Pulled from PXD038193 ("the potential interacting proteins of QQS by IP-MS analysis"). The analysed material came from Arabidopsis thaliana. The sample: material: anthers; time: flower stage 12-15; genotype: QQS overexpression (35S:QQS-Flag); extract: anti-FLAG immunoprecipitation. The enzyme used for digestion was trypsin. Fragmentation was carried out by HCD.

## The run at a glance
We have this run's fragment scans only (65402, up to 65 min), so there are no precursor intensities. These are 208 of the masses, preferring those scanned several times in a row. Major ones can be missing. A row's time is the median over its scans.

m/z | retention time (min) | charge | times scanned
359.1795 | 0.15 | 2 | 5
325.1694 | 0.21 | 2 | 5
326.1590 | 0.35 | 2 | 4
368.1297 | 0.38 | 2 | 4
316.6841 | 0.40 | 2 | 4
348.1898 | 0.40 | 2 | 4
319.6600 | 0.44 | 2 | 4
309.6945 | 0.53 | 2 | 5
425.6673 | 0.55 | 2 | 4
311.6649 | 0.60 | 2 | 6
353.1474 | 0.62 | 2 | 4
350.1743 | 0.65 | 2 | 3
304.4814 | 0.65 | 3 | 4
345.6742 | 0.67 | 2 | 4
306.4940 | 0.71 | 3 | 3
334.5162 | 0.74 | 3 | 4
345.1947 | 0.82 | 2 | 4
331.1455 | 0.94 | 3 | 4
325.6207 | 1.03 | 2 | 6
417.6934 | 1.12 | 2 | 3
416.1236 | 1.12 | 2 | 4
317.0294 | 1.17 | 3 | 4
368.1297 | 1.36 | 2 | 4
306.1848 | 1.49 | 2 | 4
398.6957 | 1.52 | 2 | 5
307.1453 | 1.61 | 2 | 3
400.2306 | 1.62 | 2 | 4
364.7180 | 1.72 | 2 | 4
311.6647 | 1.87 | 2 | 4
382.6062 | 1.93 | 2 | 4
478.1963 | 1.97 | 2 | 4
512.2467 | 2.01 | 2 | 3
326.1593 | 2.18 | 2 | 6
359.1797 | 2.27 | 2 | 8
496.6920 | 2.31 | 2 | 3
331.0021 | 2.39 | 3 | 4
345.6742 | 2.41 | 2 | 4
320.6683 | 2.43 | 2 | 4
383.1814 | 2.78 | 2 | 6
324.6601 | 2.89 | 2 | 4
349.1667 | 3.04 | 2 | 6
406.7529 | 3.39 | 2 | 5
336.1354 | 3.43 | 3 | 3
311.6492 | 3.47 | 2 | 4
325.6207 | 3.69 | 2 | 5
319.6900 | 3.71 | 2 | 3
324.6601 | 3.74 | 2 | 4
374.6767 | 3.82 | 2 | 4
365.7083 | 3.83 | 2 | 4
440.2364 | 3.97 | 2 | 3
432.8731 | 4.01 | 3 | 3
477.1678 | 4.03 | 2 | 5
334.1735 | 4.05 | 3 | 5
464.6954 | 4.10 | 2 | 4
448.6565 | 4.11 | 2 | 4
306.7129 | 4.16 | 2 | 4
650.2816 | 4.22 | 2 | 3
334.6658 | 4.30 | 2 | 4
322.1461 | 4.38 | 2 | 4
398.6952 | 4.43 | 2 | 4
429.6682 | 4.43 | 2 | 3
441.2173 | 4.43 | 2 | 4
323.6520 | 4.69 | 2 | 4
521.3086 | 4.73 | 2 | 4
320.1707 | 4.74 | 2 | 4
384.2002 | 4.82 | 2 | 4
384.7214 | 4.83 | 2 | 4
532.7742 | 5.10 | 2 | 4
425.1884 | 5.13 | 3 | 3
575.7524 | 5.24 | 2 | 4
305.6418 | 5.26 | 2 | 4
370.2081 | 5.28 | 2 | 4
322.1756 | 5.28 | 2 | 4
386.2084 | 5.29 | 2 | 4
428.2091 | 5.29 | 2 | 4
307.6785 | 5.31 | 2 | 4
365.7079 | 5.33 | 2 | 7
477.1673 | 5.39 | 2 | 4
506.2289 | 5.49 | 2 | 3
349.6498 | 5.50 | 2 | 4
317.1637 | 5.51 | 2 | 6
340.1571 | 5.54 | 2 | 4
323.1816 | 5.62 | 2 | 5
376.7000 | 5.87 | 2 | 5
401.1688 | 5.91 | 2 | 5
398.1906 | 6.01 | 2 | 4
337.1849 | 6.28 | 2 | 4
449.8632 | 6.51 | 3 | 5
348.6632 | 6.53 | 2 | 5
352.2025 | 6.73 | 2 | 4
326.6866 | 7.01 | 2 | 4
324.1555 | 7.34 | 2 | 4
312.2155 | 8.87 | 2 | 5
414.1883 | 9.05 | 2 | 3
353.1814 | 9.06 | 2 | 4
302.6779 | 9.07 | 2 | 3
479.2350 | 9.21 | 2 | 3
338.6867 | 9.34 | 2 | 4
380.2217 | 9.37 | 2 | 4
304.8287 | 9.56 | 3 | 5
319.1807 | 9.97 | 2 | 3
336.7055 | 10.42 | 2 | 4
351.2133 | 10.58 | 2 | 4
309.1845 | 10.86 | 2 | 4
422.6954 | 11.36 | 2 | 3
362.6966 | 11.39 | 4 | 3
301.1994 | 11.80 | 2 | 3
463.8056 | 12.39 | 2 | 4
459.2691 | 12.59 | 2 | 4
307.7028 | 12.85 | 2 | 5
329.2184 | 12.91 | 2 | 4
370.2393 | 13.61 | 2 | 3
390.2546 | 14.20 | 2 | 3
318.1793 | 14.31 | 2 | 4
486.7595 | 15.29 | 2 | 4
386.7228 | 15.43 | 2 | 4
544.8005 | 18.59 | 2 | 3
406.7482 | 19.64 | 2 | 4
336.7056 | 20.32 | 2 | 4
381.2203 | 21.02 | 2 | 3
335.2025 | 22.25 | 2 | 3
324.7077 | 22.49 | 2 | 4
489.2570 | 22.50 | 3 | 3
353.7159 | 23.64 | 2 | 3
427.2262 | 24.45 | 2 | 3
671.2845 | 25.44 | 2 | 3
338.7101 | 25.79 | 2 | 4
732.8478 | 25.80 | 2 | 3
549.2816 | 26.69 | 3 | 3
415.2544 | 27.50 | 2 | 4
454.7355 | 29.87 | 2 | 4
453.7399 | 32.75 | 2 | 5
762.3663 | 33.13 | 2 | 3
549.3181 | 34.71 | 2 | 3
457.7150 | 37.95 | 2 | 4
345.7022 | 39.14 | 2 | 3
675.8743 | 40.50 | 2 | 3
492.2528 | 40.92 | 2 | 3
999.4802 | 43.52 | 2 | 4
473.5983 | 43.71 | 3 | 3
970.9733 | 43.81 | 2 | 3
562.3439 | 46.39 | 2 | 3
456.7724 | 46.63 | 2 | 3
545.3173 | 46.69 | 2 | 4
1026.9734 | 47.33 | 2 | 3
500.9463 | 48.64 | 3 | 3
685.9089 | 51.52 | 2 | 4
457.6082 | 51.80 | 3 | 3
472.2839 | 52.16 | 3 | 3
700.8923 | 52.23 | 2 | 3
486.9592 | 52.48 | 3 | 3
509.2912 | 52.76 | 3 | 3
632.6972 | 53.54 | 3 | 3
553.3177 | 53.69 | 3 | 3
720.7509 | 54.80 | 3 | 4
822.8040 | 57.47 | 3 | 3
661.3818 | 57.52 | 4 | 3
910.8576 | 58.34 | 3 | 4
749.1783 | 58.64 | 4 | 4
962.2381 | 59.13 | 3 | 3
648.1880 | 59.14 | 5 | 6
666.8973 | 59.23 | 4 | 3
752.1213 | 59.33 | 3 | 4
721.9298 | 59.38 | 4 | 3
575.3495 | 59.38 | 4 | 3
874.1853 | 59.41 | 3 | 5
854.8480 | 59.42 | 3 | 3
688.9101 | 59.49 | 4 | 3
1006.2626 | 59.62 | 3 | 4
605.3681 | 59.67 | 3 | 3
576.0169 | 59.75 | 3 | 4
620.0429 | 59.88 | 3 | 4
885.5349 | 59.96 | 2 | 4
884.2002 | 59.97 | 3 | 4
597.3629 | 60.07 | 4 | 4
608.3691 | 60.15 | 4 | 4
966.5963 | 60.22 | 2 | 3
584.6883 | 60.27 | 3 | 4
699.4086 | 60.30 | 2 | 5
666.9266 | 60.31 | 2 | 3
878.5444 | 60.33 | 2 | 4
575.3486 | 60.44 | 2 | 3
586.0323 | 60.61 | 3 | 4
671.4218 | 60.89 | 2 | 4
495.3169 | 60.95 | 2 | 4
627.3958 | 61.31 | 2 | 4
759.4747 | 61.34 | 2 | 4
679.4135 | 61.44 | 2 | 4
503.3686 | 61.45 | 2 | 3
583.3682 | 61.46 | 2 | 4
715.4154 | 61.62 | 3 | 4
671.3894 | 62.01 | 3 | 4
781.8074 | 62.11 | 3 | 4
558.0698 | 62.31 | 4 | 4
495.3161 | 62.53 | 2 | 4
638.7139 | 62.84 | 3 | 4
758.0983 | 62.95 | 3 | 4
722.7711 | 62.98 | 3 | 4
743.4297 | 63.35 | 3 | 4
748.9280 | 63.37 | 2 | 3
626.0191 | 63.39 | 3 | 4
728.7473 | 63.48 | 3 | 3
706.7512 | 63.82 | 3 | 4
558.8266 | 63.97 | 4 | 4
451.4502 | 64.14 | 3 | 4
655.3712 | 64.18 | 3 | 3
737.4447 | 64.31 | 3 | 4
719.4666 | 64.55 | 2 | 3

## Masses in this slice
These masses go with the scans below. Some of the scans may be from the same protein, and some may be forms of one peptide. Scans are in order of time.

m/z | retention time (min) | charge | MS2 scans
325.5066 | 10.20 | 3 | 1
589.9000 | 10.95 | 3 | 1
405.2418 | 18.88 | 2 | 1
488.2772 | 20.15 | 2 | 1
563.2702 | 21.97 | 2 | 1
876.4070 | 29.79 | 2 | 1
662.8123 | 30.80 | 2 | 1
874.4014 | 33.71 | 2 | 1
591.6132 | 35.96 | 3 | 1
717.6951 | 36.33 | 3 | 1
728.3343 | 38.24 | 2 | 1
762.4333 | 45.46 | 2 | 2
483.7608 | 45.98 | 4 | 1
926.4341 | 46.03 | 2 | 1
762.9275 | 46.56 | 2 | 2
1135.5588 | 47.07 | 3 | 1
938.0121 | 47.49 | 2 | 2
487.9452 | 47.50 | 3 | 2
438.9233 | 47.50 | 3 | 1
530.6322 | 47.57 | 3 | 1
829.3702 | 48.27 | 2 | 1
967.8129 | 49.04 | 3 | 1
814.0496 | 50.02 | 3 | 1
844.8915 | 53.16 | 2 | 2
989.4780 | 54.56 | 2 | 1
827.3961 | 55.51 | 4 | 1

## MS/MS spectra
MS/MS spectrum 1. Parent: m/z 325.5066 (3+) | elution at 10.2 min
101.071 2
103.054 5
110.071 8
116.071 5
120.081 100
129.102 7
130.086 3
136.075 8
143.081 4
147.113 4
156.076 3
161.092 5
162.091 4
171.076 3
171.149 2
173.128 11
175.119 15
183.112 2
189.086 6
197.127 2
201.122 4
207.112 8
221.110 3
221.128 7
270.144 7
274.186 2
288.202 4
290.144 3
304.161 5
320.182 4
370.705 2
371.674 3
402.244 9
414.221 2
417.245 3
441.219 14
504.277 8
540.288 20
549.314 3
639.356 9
Peak identities:
mz,ion
175.12,y1 +R
304.16,y2 +E
441.22,y3 +H
221.11,y3^2
540.29,y4 +V
639.36,y5 +V
320.18,y5^2
370.71,y6^2 +T
414.22,y7^2 +S
207.11,a2
161.09,internal-ST-CO
171.08,internal-ST-H2O
173.13,internal-TV-CO
183.11,internal-TV-H2O
189.09,internal-ST
201.12,internal-TV
110.07,Imm-H
120.08,Imm-F
Top hit: FSTVVHER 0.99

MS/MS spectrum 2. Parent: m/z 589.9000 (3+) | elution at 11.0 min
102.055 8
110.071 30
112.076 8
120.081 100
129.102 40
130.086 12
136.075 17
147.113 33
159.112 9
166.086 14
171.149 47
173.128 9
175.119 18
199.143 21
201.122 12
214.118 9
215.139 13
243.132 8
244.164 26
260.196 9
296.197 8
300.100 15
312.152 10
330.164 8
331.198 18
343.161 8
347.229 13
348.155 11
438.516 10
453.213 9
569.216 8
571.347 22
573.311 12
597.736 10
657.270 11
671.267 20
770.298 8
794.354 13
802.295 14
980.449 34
Peak identities:
mz,ion
166.09,y1 +F
569.22,b9^2
597.74,b10^2 +G
671.27,b11^2 +F
102.06,Imm-E
110.07,Imm-H
120.08,Imm-F
Top hit: C(cam)AHHNNHHEGFM(ox)NF 0.65; something unlisted 0.35

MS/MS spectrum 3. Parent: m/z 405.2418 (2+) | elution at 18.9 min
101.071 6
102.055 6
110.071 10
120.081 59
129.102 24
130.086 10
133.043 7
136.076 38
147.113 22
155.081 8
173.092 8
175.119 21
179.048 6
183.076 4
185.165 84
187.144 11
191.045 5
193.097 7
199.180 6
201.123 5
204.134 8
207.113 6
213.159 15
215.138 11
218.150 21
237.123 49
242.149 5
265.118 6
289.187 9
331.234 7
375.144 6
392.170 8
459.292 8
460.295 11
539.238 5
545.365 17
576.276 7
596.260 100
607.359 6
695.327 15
Peak identities:
mz,ion
147.11,y1 +K
218.15,y2 +A
331.23,y3 +I
545.37,y5 +TL
265.12,b2 +TY
129.10,y1-H2O
130.09,y1-NH3
201.12,y2-NH3
237.12,a2
136.08,Imm-Y
Top hit: TYTLIAK 0.90

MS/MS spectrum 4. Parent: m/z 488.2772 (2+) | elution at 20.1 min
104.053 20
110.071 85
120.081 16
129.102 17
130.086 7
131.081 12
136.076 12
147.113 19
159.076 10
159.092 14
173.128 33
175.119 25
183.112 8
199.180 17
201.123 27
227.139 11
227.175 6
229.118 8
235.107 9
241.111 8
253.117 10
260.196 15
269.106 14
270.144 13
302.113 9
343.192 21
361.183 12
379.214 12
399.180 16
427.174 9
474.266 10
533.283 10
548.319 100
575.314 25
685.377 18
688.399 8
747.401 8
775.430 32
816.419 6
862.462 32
Peak identities:
mz,ion
175.12,y1 +R
361.18,y3 +GE
474.27,y4 +I
575.31,y5 +T
688.40,y6 +L
775.43,y7 +S
862.46,y8 +S
201.12,b2 +IS
379.21,y7-H2O^2
183.11,b2-H2O
270.14,b3-H2O
173.13,a2
Top hit: ISSLTIGER 0.99

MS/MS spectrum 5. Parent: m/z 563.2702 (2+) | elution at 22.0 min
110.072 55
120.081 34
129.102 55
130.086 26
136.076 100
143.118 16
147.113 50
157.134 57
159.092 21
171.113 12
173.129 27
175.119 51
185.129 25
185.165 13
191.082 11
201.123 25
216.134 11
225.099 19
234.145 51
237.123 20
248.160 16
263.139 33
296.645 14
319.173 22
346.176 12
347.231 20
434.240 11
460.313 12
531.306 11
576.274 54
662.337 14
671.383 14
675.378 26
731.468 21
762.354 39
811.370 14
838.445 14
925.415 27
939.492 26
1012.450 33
Peak identities:
mz,ion
175.12,y1 +R
576.27,y5
762.35,y6 +W
925.42,y7 +Y
1012.45,y8 +S
201.12,b2 +IS
346.18,b3-H2O
173.13,a2
136.08,Imm-Y
159.09,Imm-W
Top hit: ISYWSQADR 0.99

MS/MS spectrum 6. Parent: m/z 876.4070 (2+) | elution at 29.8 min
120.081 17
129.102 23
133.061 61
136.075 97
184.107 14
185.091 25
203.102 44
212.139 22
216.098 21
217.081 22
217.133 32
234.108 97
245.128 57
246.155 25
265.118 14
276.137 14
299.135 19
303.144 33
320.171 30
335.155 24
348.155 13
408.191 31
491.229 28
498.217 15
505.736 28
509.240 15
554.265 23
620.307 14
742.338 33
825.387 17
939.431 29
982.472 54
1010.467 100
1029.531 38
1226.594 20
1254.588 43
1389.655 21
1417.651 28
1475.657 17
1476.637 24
Peak identities:
mz,ion
133.06,y1 +N
234.11,y2 +T
335.16,y3 +T
498.22,y4 +Y
742.34,y6 +PF
320.17,b2 +YR
825.39,b7
939.43,b8 +N
1010.47,b9 +A
505.74,b9^2
554.27,b10^2 +P
1254.59,b11 +F
1417.65,b12 +Y
216.10,y2-H2O
217.08,y2-NH3
303.14,b2-NH3
982.47,a9
1226.59,a11
1389.66,a12
185.09,internal-PS
203.10,internal-TT
217.13,internal-PF-CO
245.13,internal-PF
265.12,internal-YT
408.19,internal-PFY
509.24,internal-PFYT
120.08,Imm-F
136.08,Imm-Y
Top hit: YRPSSAYNAPFYTTN 0.99

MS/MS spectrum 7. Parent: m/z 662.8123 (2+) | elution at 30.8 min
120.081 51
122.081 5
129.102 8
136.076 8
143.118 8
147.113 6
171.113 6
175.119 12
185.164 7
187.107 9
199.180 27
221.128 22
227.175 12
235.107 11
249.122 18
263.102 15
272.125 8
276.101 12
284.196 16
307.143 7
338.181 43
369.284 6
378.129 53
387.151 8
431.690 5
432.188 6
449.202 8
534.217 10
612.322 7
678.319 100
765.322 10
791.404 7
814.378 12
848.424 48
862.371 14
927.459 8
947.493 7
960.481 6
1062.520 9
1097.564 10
Peak identities:
mz,ion
175.12,y1 +R
338.18,y2 +Y
678.32,y5 +PQD
791.40,y6 +I
848.42,y7 +G
947.49,y8 +V
1062.52,y9 +D
263.10,b2 +FD
378.13,b3 +D
534.22,b5 +VG
235.11,a2
143.12,internal-GI-CO
171.11,internal-GI
272.13,internal-DVG
387.15,internal-DDVG
120.08,Imm-F
136.08,Imm-Y
Top hit: FDDVGIPQDYR 0.99

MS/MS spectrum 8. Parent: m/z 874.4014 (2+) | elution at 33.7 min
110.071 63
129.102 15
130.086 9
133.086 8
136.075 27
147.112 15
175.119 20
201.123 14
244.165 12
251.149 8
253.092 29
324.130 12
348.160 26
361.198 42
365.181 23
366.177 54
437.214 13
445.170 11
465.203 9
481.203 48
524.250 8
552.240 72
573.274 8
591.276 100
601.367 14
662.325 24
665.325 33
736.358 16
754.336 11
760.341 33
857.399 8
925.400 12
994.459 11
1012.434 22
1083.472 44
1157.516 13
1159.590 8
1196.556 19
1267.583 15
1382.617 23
Peak identities:
mz,ion
147.11,y1 +K
365.18,y2 +W(diox)
591.28,y4 +PE
754.34,y5 +Y
925.40,y7 +GN
1012.43,y8 +S
1083.47,y9 +A
1196.56,y10 +I
1267.58,y11 +A
1382.62,y12 +D
760.34,y13^2 +H
366.18,b3 +DLH
481.20,b4 +D
552.24,b5 +A
665.33,b6 +I
736.36,b7 +A
994.46,b10 +SGN
1157.52,b11 +Y
129.10,y1-H2O
130.09,y1-NH3
201.12,a2
251.15,internal-LH
253.09,internal-HD
324.13,internal-HDA
437.21,internal-LHDA
445.17,internal-PEW(diox)
110.07,Imm-H
136.08,Imm-Y
Top hit: DLHDAIASGNYPEW(diox)K 0.90

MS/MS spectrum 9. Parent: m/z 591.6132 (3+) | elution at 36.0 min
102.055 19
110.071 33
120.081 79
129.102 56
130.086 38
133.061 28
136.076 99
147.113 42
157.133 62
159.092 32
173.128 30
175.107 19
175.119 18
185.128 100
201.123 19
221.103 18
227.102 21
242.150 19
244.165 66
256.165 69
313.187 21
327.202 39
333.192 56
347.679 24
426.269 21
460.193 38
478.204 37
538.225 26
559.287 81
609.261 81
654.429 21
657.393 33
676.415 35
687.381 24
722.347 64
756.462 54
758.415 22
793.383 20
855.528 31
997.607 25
Peak identities:
mz,ion
147.11,y1 +K
333.19,y2 +W
559.29,y4 +PE
538.23,b4
609.26,b5 +A
722.35,b6 +I
793.38,b7 +A
129.10,y1-H2O
130.09,y1-NH3
201.12,a2
256.17,internal-AIA
102.06,Imm-E
110.07,Imm-H
136.08,Imm-Y
159.09,Imm-W
Top hit: DLH(cam)DAIASGNYPEWK 0.45; DLHD(cam)AIASGNYPEWK 0.15; D(cam)LHDAIASGNYPEWK 0.10; something unlisted 0.30
Positional isomers that this scan does not fully resolve.

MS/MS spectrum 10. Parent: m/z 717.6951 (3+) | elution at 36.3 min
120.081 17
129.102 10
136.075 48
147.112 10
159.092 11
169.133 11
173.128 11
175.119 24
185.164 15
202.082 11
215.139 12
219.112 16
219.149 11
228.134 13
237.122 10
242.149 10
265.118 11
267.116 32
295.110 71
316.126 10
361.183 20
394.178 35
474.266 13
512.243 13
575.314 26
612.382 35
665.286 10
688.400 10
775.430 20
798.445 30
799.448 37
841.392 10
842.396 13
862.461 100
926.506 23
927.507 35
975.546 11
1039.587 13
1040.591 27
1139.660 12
Relative to scan 4, this peptide measures about 1175.52 Da heavier. Shared peaks include scan 4's y1, y3, y4, y5, y6, y7 and y8.
Peak identities:
mz,ion
175.12,y1 +R
361.18,y3 +GE
474.27,y4 +I
575.31,y5 +T
688.40,y6 +L
775.43,y7 +S
862.46,y8 +S
975.55,y9 +I
265.12,b2 +YT
665.29,b7
237.12,a2
316.13,internal-SNN
512.24,internal-PVSNN
136.08,Imm-Y
Top hit: YTTNGGAPVSNNISSLTIGER 0.99

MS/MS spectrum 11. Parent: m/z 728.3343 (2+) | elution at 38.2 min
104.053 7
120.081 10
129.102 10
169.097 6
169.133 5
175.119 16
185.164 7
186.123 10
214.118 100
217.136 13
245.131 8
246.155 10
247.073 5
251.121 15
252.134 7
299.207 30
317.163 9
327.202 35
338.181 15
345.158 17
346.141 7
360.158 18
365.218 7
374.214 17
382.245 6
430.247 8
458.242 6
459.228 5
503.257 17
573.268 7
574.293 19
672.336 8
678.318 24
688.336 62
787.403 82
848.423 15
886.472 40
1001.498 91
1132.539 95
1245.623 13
Relative to scan 7, the neutral mass is about 131.04 Da heavier. The peaks in common include that scan's y1, y2, y5 and y7.
Peak identities:
mz,ion
175.12,y1 +R
338.18,y2 +Y
678.32,y5 +PQD
848.42,y7 +GI
251.12,a2
104.05,Imm-M
120.08,Imm-F
Top hit: MFDDVGIPQDYR 0.70; something unlisted 0.30

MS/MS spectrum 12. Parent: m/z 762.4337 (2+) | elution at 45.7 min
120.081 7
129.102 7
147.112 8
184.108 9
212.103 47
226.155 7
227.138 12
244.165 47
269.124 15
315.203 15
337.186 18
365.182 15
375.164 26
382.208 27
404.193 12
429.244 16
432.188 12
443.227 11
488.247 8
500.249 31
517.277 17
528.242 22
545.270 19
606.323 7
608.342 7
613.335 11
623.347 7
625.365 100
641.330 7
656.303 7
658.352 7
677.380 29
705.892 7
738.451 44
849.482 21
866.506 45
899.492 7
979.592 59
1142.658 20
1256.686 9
Peak identities:
mz,ion
147.11,y1 +K
244.17,y2 +P
315.20,y3 +A
429.24,y4 +N
625.37,y6 +PV
738.45,y7 +L
866.51,y8 +Q
979.59,y9 +L
1142.66,y10 +Y
1256.69,y11 +N
677.38,y12^2 +P
705.89,y13^2 +G
382.21,b4
545.27,b5 +Y
658.35,b6 +L
899.49,b8 +QL
129.10,y1-H2O
226.16,y2-H2O
227.14,y2-NH3
608.34,y6-NH3
849.48,y8-NH3
365.18,b4-NH3
528.24,b5-NH3
641.33,b6-NH3
517.28,a5
184.11,internal-PN-CO
212.10,internal-PN
269.12,internal-GPN
375.16,internal-PNY
432.19,internal-GPNY
488.25,internal-PNYL
Top hit: LGPNYLQLPVNAPK 0.99

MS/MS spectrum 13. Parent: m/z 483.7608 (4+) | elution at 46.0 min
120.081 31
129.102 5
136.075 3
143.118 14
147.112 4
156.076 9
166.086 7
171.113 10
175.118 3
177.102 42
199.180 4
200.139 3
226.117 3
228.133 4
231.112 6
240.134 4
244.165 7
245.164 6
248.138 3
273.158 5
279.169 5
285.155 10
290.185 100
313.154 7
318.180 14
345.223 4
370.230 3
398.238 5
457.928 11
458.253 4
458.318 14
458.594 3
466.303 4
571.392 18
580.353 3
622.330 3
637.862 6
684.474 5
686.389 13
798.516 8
Peak identities:
mz,ion
147.11,y1 +K
244.17,y2 +P
228.13,y4^2 +PN
580.35,y10^2
637.86,y11^2 +D
686.39,y12^2 +P
457.93,y12^3
129.10,y1-H2O
120.08,Imm-F
Top hit: DGIQFPDVVH(cam)ALKPNPK 0.30; something unlisted 0.70

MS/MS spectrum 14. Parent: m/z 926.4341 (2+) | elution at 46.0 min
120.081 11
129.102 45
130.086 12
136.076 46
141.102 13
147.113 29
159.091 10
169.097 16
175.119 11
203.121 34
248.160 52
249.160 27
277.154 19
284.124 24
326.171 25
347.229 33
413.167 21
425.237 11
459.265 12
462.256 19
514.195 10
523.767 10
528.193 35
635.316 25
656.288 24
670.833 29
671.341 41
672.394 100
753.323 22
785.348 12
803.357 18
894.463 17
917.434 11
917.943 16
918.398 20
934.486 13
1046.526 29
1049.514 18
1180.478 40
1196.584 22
Peak identities:
mz,ion
147.11,y1 +K
248.16,y2 +T
347.23,y3 +V
462.26,y4 +D
672.39,y6 +PL
934.49,y8 +FD
1049.51,y9 +D
1196.58,y10 +F
169.10,b2 +PA
284.12,b3 +D
413.17,b4 +E
528.19,b5 +D
656.29,b6 +K
803.36,b7 +F
1180.48,b10 +DFD
753.32,b13^2 +PLD
129.10,y1-H2O
130.09,y1-NH3
785.35,b7-H2O
141.10,a2
917.43,parent-H2O^2
326.17,internal-DPL
425.24,internal-PLDV
120.08,Imm-F
917.94,parent-H2O^2+i
Top hit: PADEDKFDFDPLDVTK 0.99

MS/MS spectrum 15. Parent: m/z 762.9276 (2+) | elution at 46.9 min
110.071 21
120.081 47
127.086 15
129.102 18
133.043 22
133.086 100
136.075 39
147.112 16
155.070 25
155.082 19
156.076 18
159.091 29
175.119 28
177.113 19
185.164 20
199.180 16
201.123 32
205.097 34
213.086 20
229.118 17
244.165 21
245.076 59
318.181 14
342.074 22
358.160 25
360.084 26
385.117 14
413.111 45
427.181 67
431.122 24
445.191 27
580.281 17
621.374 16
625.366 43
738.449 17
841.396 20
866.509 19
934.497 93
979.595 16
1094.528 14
Compared with scan 12, the neutral mass is about 0.99 Da heavier. Shared peaks include that scan's y1, y2, y6, y7, y8 and y9.
Peak identities:
mz,ion
147.11,y1 +K
244.17,y2 +P
625.37,y6
738.45,y7 +L
866.51,y8 +Q
979.60,y9 +L
129.10,y1-H2O
136.08,Imm-Y
Top hit: LGPN(deam)YLQLPVNAPK 0.80; LGPNYLQLPVNAPK with an M+1 precursor 0.05; something unlisted 0.15
Either deamidation, or the instrument picked a heavier isotope.

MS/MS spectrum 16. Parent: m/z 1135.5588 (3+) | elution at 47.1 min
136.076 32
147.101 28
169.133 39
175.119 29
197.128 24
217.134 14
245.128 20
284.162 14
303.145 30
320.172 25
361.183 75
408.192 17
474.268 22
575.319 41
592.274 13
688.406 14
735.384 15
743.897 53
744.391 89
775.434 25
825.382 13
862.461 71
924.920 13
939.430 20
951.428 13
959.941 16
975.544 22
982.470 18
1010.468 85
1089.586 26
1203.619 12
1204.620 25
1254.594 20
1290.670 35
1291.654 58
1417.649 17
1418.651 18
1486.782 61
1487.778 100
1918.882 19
Against scan 10, the neutral mass is about 1253.59 Da heavier. The peaks in common include that scan's y1, y3, y4, y5, y6, y7, y8 and y9. Shifted by that mass: scan 10's b7 to 1918.88 (b18 here).
Peak identities:
mz,ion
175.12,y1 +R
361.18,y3 +GE
474.27,y4 +I
575.32,y5 +T
688.41,y6 +L
775.43,y7 +S
862.46,y8 +S
975.54,y9 +I
1089.59,y10 +N
1203.62,y11 +N
1290.67,y12 +S
1486.78,y14 +PV
743.90,y14^2
320.17,b2 +YR
825.38,b7
939.43,b8 +N
1010.47,b9 +A
1254.59,b11 +PF
1417.65,b12 +Y
1918.88,b18
959.94,b18^2
735.38,y14-NH3^2
303.15,b2-NH3
951.43,b18-NH3^2
982.47,a9
169.13,internal-PV-CO
197.13,internal-PV
217.13,internal-PF-CO
245.13,internal-PF
284.16,internal-PVS
408.19,internal-PFY
136.08,Imm-Y
744.39,y14^2+i
1418.65,b12+i
1487.78,y14+i
Top hit: YRPSSAYNAPFYTTNGGAPVSNNISSLTIGER 0.99

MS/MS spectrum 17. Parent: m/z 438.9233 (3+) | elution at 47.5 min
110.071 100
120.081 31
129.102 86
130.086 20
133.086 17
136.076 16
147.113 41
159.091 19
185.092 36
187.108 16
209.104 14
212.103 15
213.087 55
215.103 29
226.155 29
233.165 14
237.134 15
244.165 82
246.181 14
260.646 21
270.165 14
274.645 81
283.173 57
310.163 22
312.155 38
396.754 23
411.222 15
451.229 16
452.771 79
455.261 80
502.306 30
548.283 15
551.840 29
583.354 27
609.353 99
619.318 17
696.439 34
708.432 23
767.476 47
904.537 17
Peak identities:
mz,ion
147.11,y1 +K
244.17,y2 +P
455.26,y4 +PN
583.35,y5 +K
696.44,y6 +L
767.48,y7 +A
904.54,y8 +H
452.77,y8^2
502.31,y9^2 +V
551.84,y10^2 +V
609.35,y11^2 +D
213.09,b2 +PD
312.16,b3 +V
411.22,b4 +V
548.28,b5 +H
274.65,b5^2
619.32,b6 +A
310.16,b6^2
129.10,y1-H2O
130.09,y1-NH3
226.16,y2-H2O
185.09,a2
187.11,internal-DV-CO
209.10,internal-HA
212.10,internal-PN
215.10,internal-DV
237.13,internal-VH
451.23,internal-DVVH
110.07,Imm-H
Top hit: PDVVHALKPNPK 0.99

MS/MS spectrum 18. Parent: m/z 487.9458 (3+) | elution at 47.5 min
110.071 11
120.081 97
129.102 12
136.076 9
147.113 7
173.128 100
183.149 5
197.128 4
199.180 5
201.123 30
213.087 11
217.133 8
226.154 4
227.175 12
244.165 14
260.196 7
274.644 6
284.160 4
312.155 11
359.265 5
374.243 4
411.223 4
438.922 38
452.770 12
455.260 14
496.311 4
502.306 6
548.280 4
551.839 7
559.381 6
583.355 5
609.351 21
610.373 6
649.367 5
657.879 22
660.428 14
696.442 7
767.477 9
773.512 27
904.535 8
Against scan 17, this peptide measures about 147.07 Da heavier. The peaks in common include scan 17's y5, y6, y7, y8, y8^2, y9^2, y10^2 and y11^2.
Peak identities:
mz,ion
147.11,y1 +K
244.17,y2 +P
455.26,y4 +PN
583.36,y5 +K
696.44,y6 +L
767.48,y7 +A
904.54,y8 +H
452.77,y8^2
502.31,y9^2 +V
551.84,y10^2 +V
609.35,y11^2 +D
657.88,y12^2 +P
438.92,y12^3
129.10,y1-H2O
226.15,y2-H2O
217.13,a2
213.09,internal-PD
312.16,internal-PDV
411.22,internal-PDVV
548.28,internal-PDVVH
110.07,Imm-H
120.08,Imm-F
Top hit: FPDVVHALKPNPK 0.99

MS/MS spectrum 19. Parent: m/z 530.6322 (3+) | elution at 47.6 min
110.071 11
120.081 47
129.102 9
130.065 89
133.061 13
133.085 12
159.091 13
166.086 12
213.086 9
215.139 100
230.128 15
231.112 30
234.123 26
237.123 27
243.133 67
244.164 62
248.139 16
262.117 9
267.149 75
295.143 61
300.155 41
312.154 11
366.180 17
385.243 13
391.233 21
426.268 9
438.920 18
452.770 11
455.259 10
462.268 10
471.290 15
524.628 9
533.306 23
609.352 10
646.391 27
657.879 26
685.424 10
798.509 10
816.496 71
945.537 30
Relative to scan 18, this peptide measures about 128.06 Da heavier. Shared peaks include scan 18's y2, y4, y8^2, y11^2, y12^2 and y12^3.
Peak identities:
mz,ion
244.16,y2 +PK
455.26,y4 +PN
452.77,y8^2
609.35,y11^2 +DVV
657.88,y12^2 +P
438.92,y12^3
129.10,y1-H2O
248.14,a2
524.63,parent-H2O^3
110.07,Imm-H
120.08,Imm-F
Top hit: QFPDVVHALKPNPK 0.70; something unlisted 0.30

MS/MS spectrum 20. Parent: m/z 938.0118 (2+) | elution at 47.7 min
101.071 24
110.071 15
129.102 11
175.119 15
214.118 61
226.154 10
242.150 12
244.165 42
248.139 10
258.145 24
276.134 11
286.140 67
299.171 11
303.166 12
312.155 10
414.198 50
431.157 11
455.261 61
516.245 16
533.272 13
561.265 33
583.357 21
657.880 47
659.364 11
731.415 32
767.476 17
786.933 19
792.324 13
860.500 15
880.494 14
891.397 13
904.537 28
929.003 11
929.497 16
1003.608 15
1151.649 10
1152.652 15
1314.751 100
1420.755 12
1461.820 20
Compared with scan 18, the neutral mass is about 413.19 Da heavier. The peaks in common include that scan's y2, y4, y5, y7, y8 and y12^2.
Peak identities:
mz,ion
244.17,y2 +PK
455.26,y4 +PN
583.36,y5 +K
767.48,y7 +AL
904.54,y8 +H
1003.61,y9 +V
1314.75,y12 +PDV
657.88,y12^2
1461.82,y13 +F
731.42,y13^2
880.49,y16^2 +GIQ
286.14,b3 +DGI
414.20,b4 +Q
561.27,b5 +F
1420.76,b13
129.10,y1-H2O
226.15,y2-H2O
786.93,y14-NH3^2
258.15,a3
533.27,a5
929.00,parent-H2O^2
929.50,parent-NH3^2
242.15,internal-IQ
248.14,internal-QF-CO
276.13,internal-QF
299.17,internal-GIQ
312.16,internal-PDV
101.07,Imm-Q
110.07,Imm-H
Top hit: DGIQFPDVVHALKPNPK 0.99

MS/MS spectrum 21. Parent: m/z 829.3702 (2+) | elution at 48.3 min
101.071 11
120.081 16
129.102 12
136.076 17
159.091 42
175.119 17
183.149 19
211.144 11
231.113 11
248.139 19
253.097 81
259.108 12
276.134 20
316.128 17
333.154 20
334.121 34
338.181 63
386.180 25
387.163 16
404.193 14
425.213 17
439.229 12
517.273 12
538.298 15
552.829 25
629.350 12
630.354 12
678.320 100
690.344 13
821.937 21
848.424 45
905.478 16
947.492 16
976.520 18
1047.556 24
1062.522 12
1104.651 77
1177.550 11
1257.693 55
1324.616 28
Against scan 7, the neutral mass is about 333.12 Da heavier. Shared peaks include scan 7's y1, y2, y5, y7, y8 and y9.
Peak identities:
mz,ion
175.12,y1 +R
338.18,y2 +Y
678.32,y5 +PQD
848.42,y7 +GI
947.49,y8 +V
1062.52,y9 +D
1177.55,y10 +D
1324.62,y11 +F
334.12,b2 +WM(ox)
101.07,Imm-Q
120.08,Imm-F
136.08,Imm-Y
159.09,Imm-W
Top hit: WM(ox)FDDVGIPQDYR 0.85; W(ox)MFDDVGIPQDYR 0.15
Positional isomers that this scan does not fully resolve.

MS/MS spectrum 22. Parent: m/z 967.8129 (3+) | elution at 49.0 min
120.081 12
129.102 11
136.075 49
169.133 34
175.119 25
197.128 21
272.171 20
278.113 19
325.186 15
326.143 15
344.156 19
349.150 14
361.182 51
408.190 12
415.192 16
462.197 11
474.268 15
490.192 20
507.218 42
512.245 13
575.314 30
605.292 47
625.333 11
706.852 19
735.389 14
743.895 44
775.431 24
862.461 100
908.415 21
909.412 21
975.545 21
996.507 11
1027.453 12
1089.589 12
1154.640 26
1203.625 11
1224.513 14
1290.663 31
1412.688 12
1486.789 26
Against scan 16, the neutral mass is about 503.24 Da lighter. Shared peaks include that scan's y7, y8, y9, y10, y11, y12, y14 and y14^2. Shifted by that mass: that scan's b9 to 507.22 (b5 here).
Peak identities:
mz,ion
175.12,y1 +R
361.18,y3 +GE
474.27,y4 +I
575.31,y5 +T
775.43,y7 +SL
862.46,y8 +S
975.55,y9 +I
1089.59,y10 +N
1203.63,y11 +N
1290.66,y12 +S
1486.79,y14 +PV
743.90,y14^2
507.22,b5
344.16,y3-NH3
735.39,y14-NH3^2
490.19,b5-NH3
169.13,internal-PV-CO
197.13,internal-PV
278.11,internal-YN
325.19,internal-GAPV
349.15,internal-AYN
408.19,internal-PFY
415.19,internal-VSNN
512.25,internal-PVSNN
625.33,internal-PVSNNI
120.08,Imm-F
136.08,Imm-Y
Top hit: SAYNAPFYTTNGGAPVSNNISSLTIGER 0.90

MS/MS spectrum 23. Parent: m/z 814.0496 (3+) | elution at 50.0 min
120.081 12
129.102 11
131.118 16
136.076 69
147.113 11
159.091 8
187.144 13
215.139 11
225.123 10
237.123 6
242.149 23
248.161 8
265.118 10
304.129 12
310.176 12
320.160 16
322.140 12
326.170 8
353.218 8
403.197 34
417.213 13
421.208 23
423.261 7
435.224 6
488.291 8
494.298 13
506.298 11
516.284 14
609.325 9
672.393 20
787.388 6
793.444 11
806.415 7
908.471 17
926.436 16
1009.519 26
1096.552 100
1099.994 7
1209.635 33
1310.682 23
Relative to scan 14, the neutral mass is about 588.27 Da heavier. Shared peaks include that scan's y1, y2 and y6.
Peak identities:
mz,ion
147.11,y1 +K
248.16,y2 +T
672.39,y6
926.44,y16^2
1099.99,y19^2 +TMD
242.15,b2 +IQ
129.10,y1-H2O
225.12,b2-NH3
326.17,b3-NH3
120.08,Imm-F
Top hit: IQTMDPADEDKFDFDPLDVTK 0.90

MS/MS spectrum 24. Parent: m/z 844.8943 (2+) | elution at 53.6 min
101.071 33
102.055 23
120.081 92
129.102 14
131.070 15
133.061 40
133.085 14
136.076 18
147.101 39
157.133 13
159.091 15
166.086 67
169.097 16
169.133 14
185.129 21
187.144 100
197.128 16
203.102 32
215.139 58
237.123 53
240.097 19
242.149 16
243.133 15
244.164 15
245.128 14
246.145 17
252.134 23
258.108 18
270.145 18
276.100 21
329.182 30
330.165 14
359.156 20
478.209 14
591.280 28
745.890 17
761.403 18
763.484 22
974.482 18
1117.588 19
Peak identities:
mz,ion
166.09,y1 +F
237.12,y2 +A
215.14,b2 +TI
330.17,b3 +D
591.28,b5 +NF
197.13,b2-H2O
187.14,a2
157.13,internal-LA-CO
185.13,internal-LA
240.10,internal-EQ-H2O
242.15,internal-QL
258.11,internal-EQ
359.16,internal-TEQ
101.07,Imm-Q
102.06,Imm-E
120.08,Imm-F
Top hit: TIDNFFNETEQLAF 0.85; something unlisted 0.15

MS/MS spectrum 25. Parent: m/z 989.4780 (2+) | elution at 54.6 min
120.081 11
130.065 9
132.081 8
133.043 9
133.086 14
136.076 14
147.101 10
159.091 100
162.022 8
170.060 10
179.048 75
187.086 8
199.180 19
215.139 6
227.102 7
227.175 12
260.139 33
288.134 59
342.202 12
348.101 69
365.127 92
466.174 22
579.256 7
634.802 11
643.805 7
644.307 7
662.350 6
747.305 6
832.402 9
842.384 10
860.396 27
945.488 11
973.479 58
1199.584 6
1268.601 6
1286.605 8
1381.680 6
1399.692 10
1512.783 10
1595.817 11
Peak identities:
mz,ion
179.05,y1 +C(cam)
365.13,y2 +W
466.17,y3 +T
579.26,y4 +L
227.18,b2 +IL
342.20,b3 +D
860.40,b7
973.48,b8 +L
1199.58,b10 +PE
1286.61,b11 +S
643.81,b11^2
1399.69,b12 +L
1512.78,b13 +L
842.38,b7-H2O
1268.60,b11-H2O
634.80,b11-H2O^2
1381.68,b12-H2O
1595.82,b14-H2O
199.18,a2
832.40,a7
945.49,a8
215.14,internal-LT
227.10,internal-PE
260.14,internal-TW-CO
288.13,internal-TW
133.04,Imm-C(cam)
136.08,Imm-Y
159.09,Imm-W
644.31,b11^2+i
Top hit: ILDYMSHLPESLLTWC(cam) 0.99

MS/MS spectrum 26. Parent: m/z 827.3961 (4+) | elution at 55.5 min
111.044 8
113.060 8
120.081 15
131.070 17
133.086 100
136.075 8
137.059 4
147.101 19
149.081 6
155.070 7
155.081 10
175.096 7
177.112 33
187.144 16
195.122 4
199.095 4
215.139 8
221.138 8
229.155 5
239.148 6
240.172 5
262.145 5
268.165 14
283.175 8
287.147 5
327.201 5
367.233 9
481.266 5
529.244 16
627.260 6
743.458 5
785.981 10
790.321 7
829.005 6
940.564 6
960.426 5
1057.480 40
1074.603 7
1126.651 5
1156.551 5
Peak identities:
mz,ion
627.26,y5
790.32,y6 +Y
960.43,y8 +GI
1057.48,y9 +P
529.24,y9^2
1156.55,y10 +V
215.14,b2 +TI
187.14,a2
268.17,internal-PGL
367.23,internal-PGLV
120.08,Imm-F
136.08,Imm-Y
Top hit: TIDNFFNETEQLAFNPGLVVPGIYYSDDK 0.90

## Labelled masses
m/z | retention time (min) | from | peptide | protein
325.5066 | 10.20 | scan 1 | FSTVVHER | CAT3
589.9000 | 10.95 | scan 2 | C(cam)AHHNNHHEGFM(ox)NF (uncertain) | CAT3 (or a close relative), if the peptide is right
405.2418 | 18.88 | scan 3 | TYTLIAK | CAT3
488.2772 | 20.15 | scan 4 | ISSLTIGER | CAT3
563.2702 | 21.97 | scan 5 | ISYWSQADR | CAT3
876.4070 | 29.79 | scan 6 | YRPSSAYNAPFYTTN | CAT3
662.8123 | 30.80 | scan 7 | FDDVGIPQDYR | CAT3
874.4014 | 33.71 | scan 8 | DLHDAIASGNYPEW(diox)K | CAT3
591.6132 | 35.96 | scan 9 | DLH(cam)DAIASGNYPEWK (only a guess) | CAT3, if the peptide is right
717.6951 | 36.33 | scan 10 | YTTNGGAPVSNNISSLTIGER | CAT3
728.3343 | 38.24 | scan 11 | MFDDVGIPQDYR (uncertain) | CAT3, if the peptide is right
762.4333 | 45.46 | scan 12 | LGPNYLQLPVNAPK | CAT3 (or a close relative)
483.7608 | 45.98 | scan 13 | DGIQFPDVVH(cam)ALKPNPK (only a guess) | CAT3, if the peptide is right
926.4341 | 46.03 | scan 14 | PADEDKFDFDPLDVTK | CAT3 (or a close relative)
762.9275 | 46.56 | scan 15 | LGPN(deam)YLQLPVNAPK (uncertain) | CAT3 (or a close relative)
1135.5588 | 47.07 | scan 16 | YRPSSAYNAPFYTTNGGAPVSNNISSLTIGER | CAT3
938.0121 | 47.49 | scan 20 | DGIQFPDVVHALKPNPK | CAT3
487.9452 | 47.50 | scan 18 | FPDVVHALKPNPK | CAT3
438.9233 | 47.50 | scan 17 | PDVVHALKPNPK | CAT3
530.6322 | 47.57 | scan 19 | QFPDVVHALKPNPK (uncertain) | CAT3, if the peptide is right
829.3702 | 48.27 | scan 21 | WM(ox)FDDVGIPQDYR (site uncertain) | CAT3
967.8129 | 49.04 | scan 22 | SAYNAPFYTTNGGAPVSNNISSLTIGER | CAT3
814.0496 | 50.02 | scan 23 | IQTMDPADEDKFDFDPLDVTK | CAT3
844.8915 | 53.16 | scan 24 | TIDNFFNETEQLAF | CAT3
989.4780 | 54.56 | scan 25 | ILDYMSHLPESLLTWC(cam) | CAT3
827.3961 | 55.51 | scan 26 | TIDNFFNETEQLAFNPGLVVPGIYYSDDK | CAT3

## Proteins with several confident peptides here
- Scans 1, 3, 4, 5, 6, 7, 8, 10, 12, 14, 15, 16, 17, 18, 20, 21, 22, 23, 24, 25 and 26: 20 peptides of Catalase-3 (CAT3, Q42547). These scans cover residues 6-37, 103-110, 147-163, 172-200, 209-215, 254-268, 271-291, 311-339, 356-369 and 468-476 of its 492 residues. 2 of the peptides could also come from a close relative. Scans 2, 9, 11, 13 and 19 may belong here too.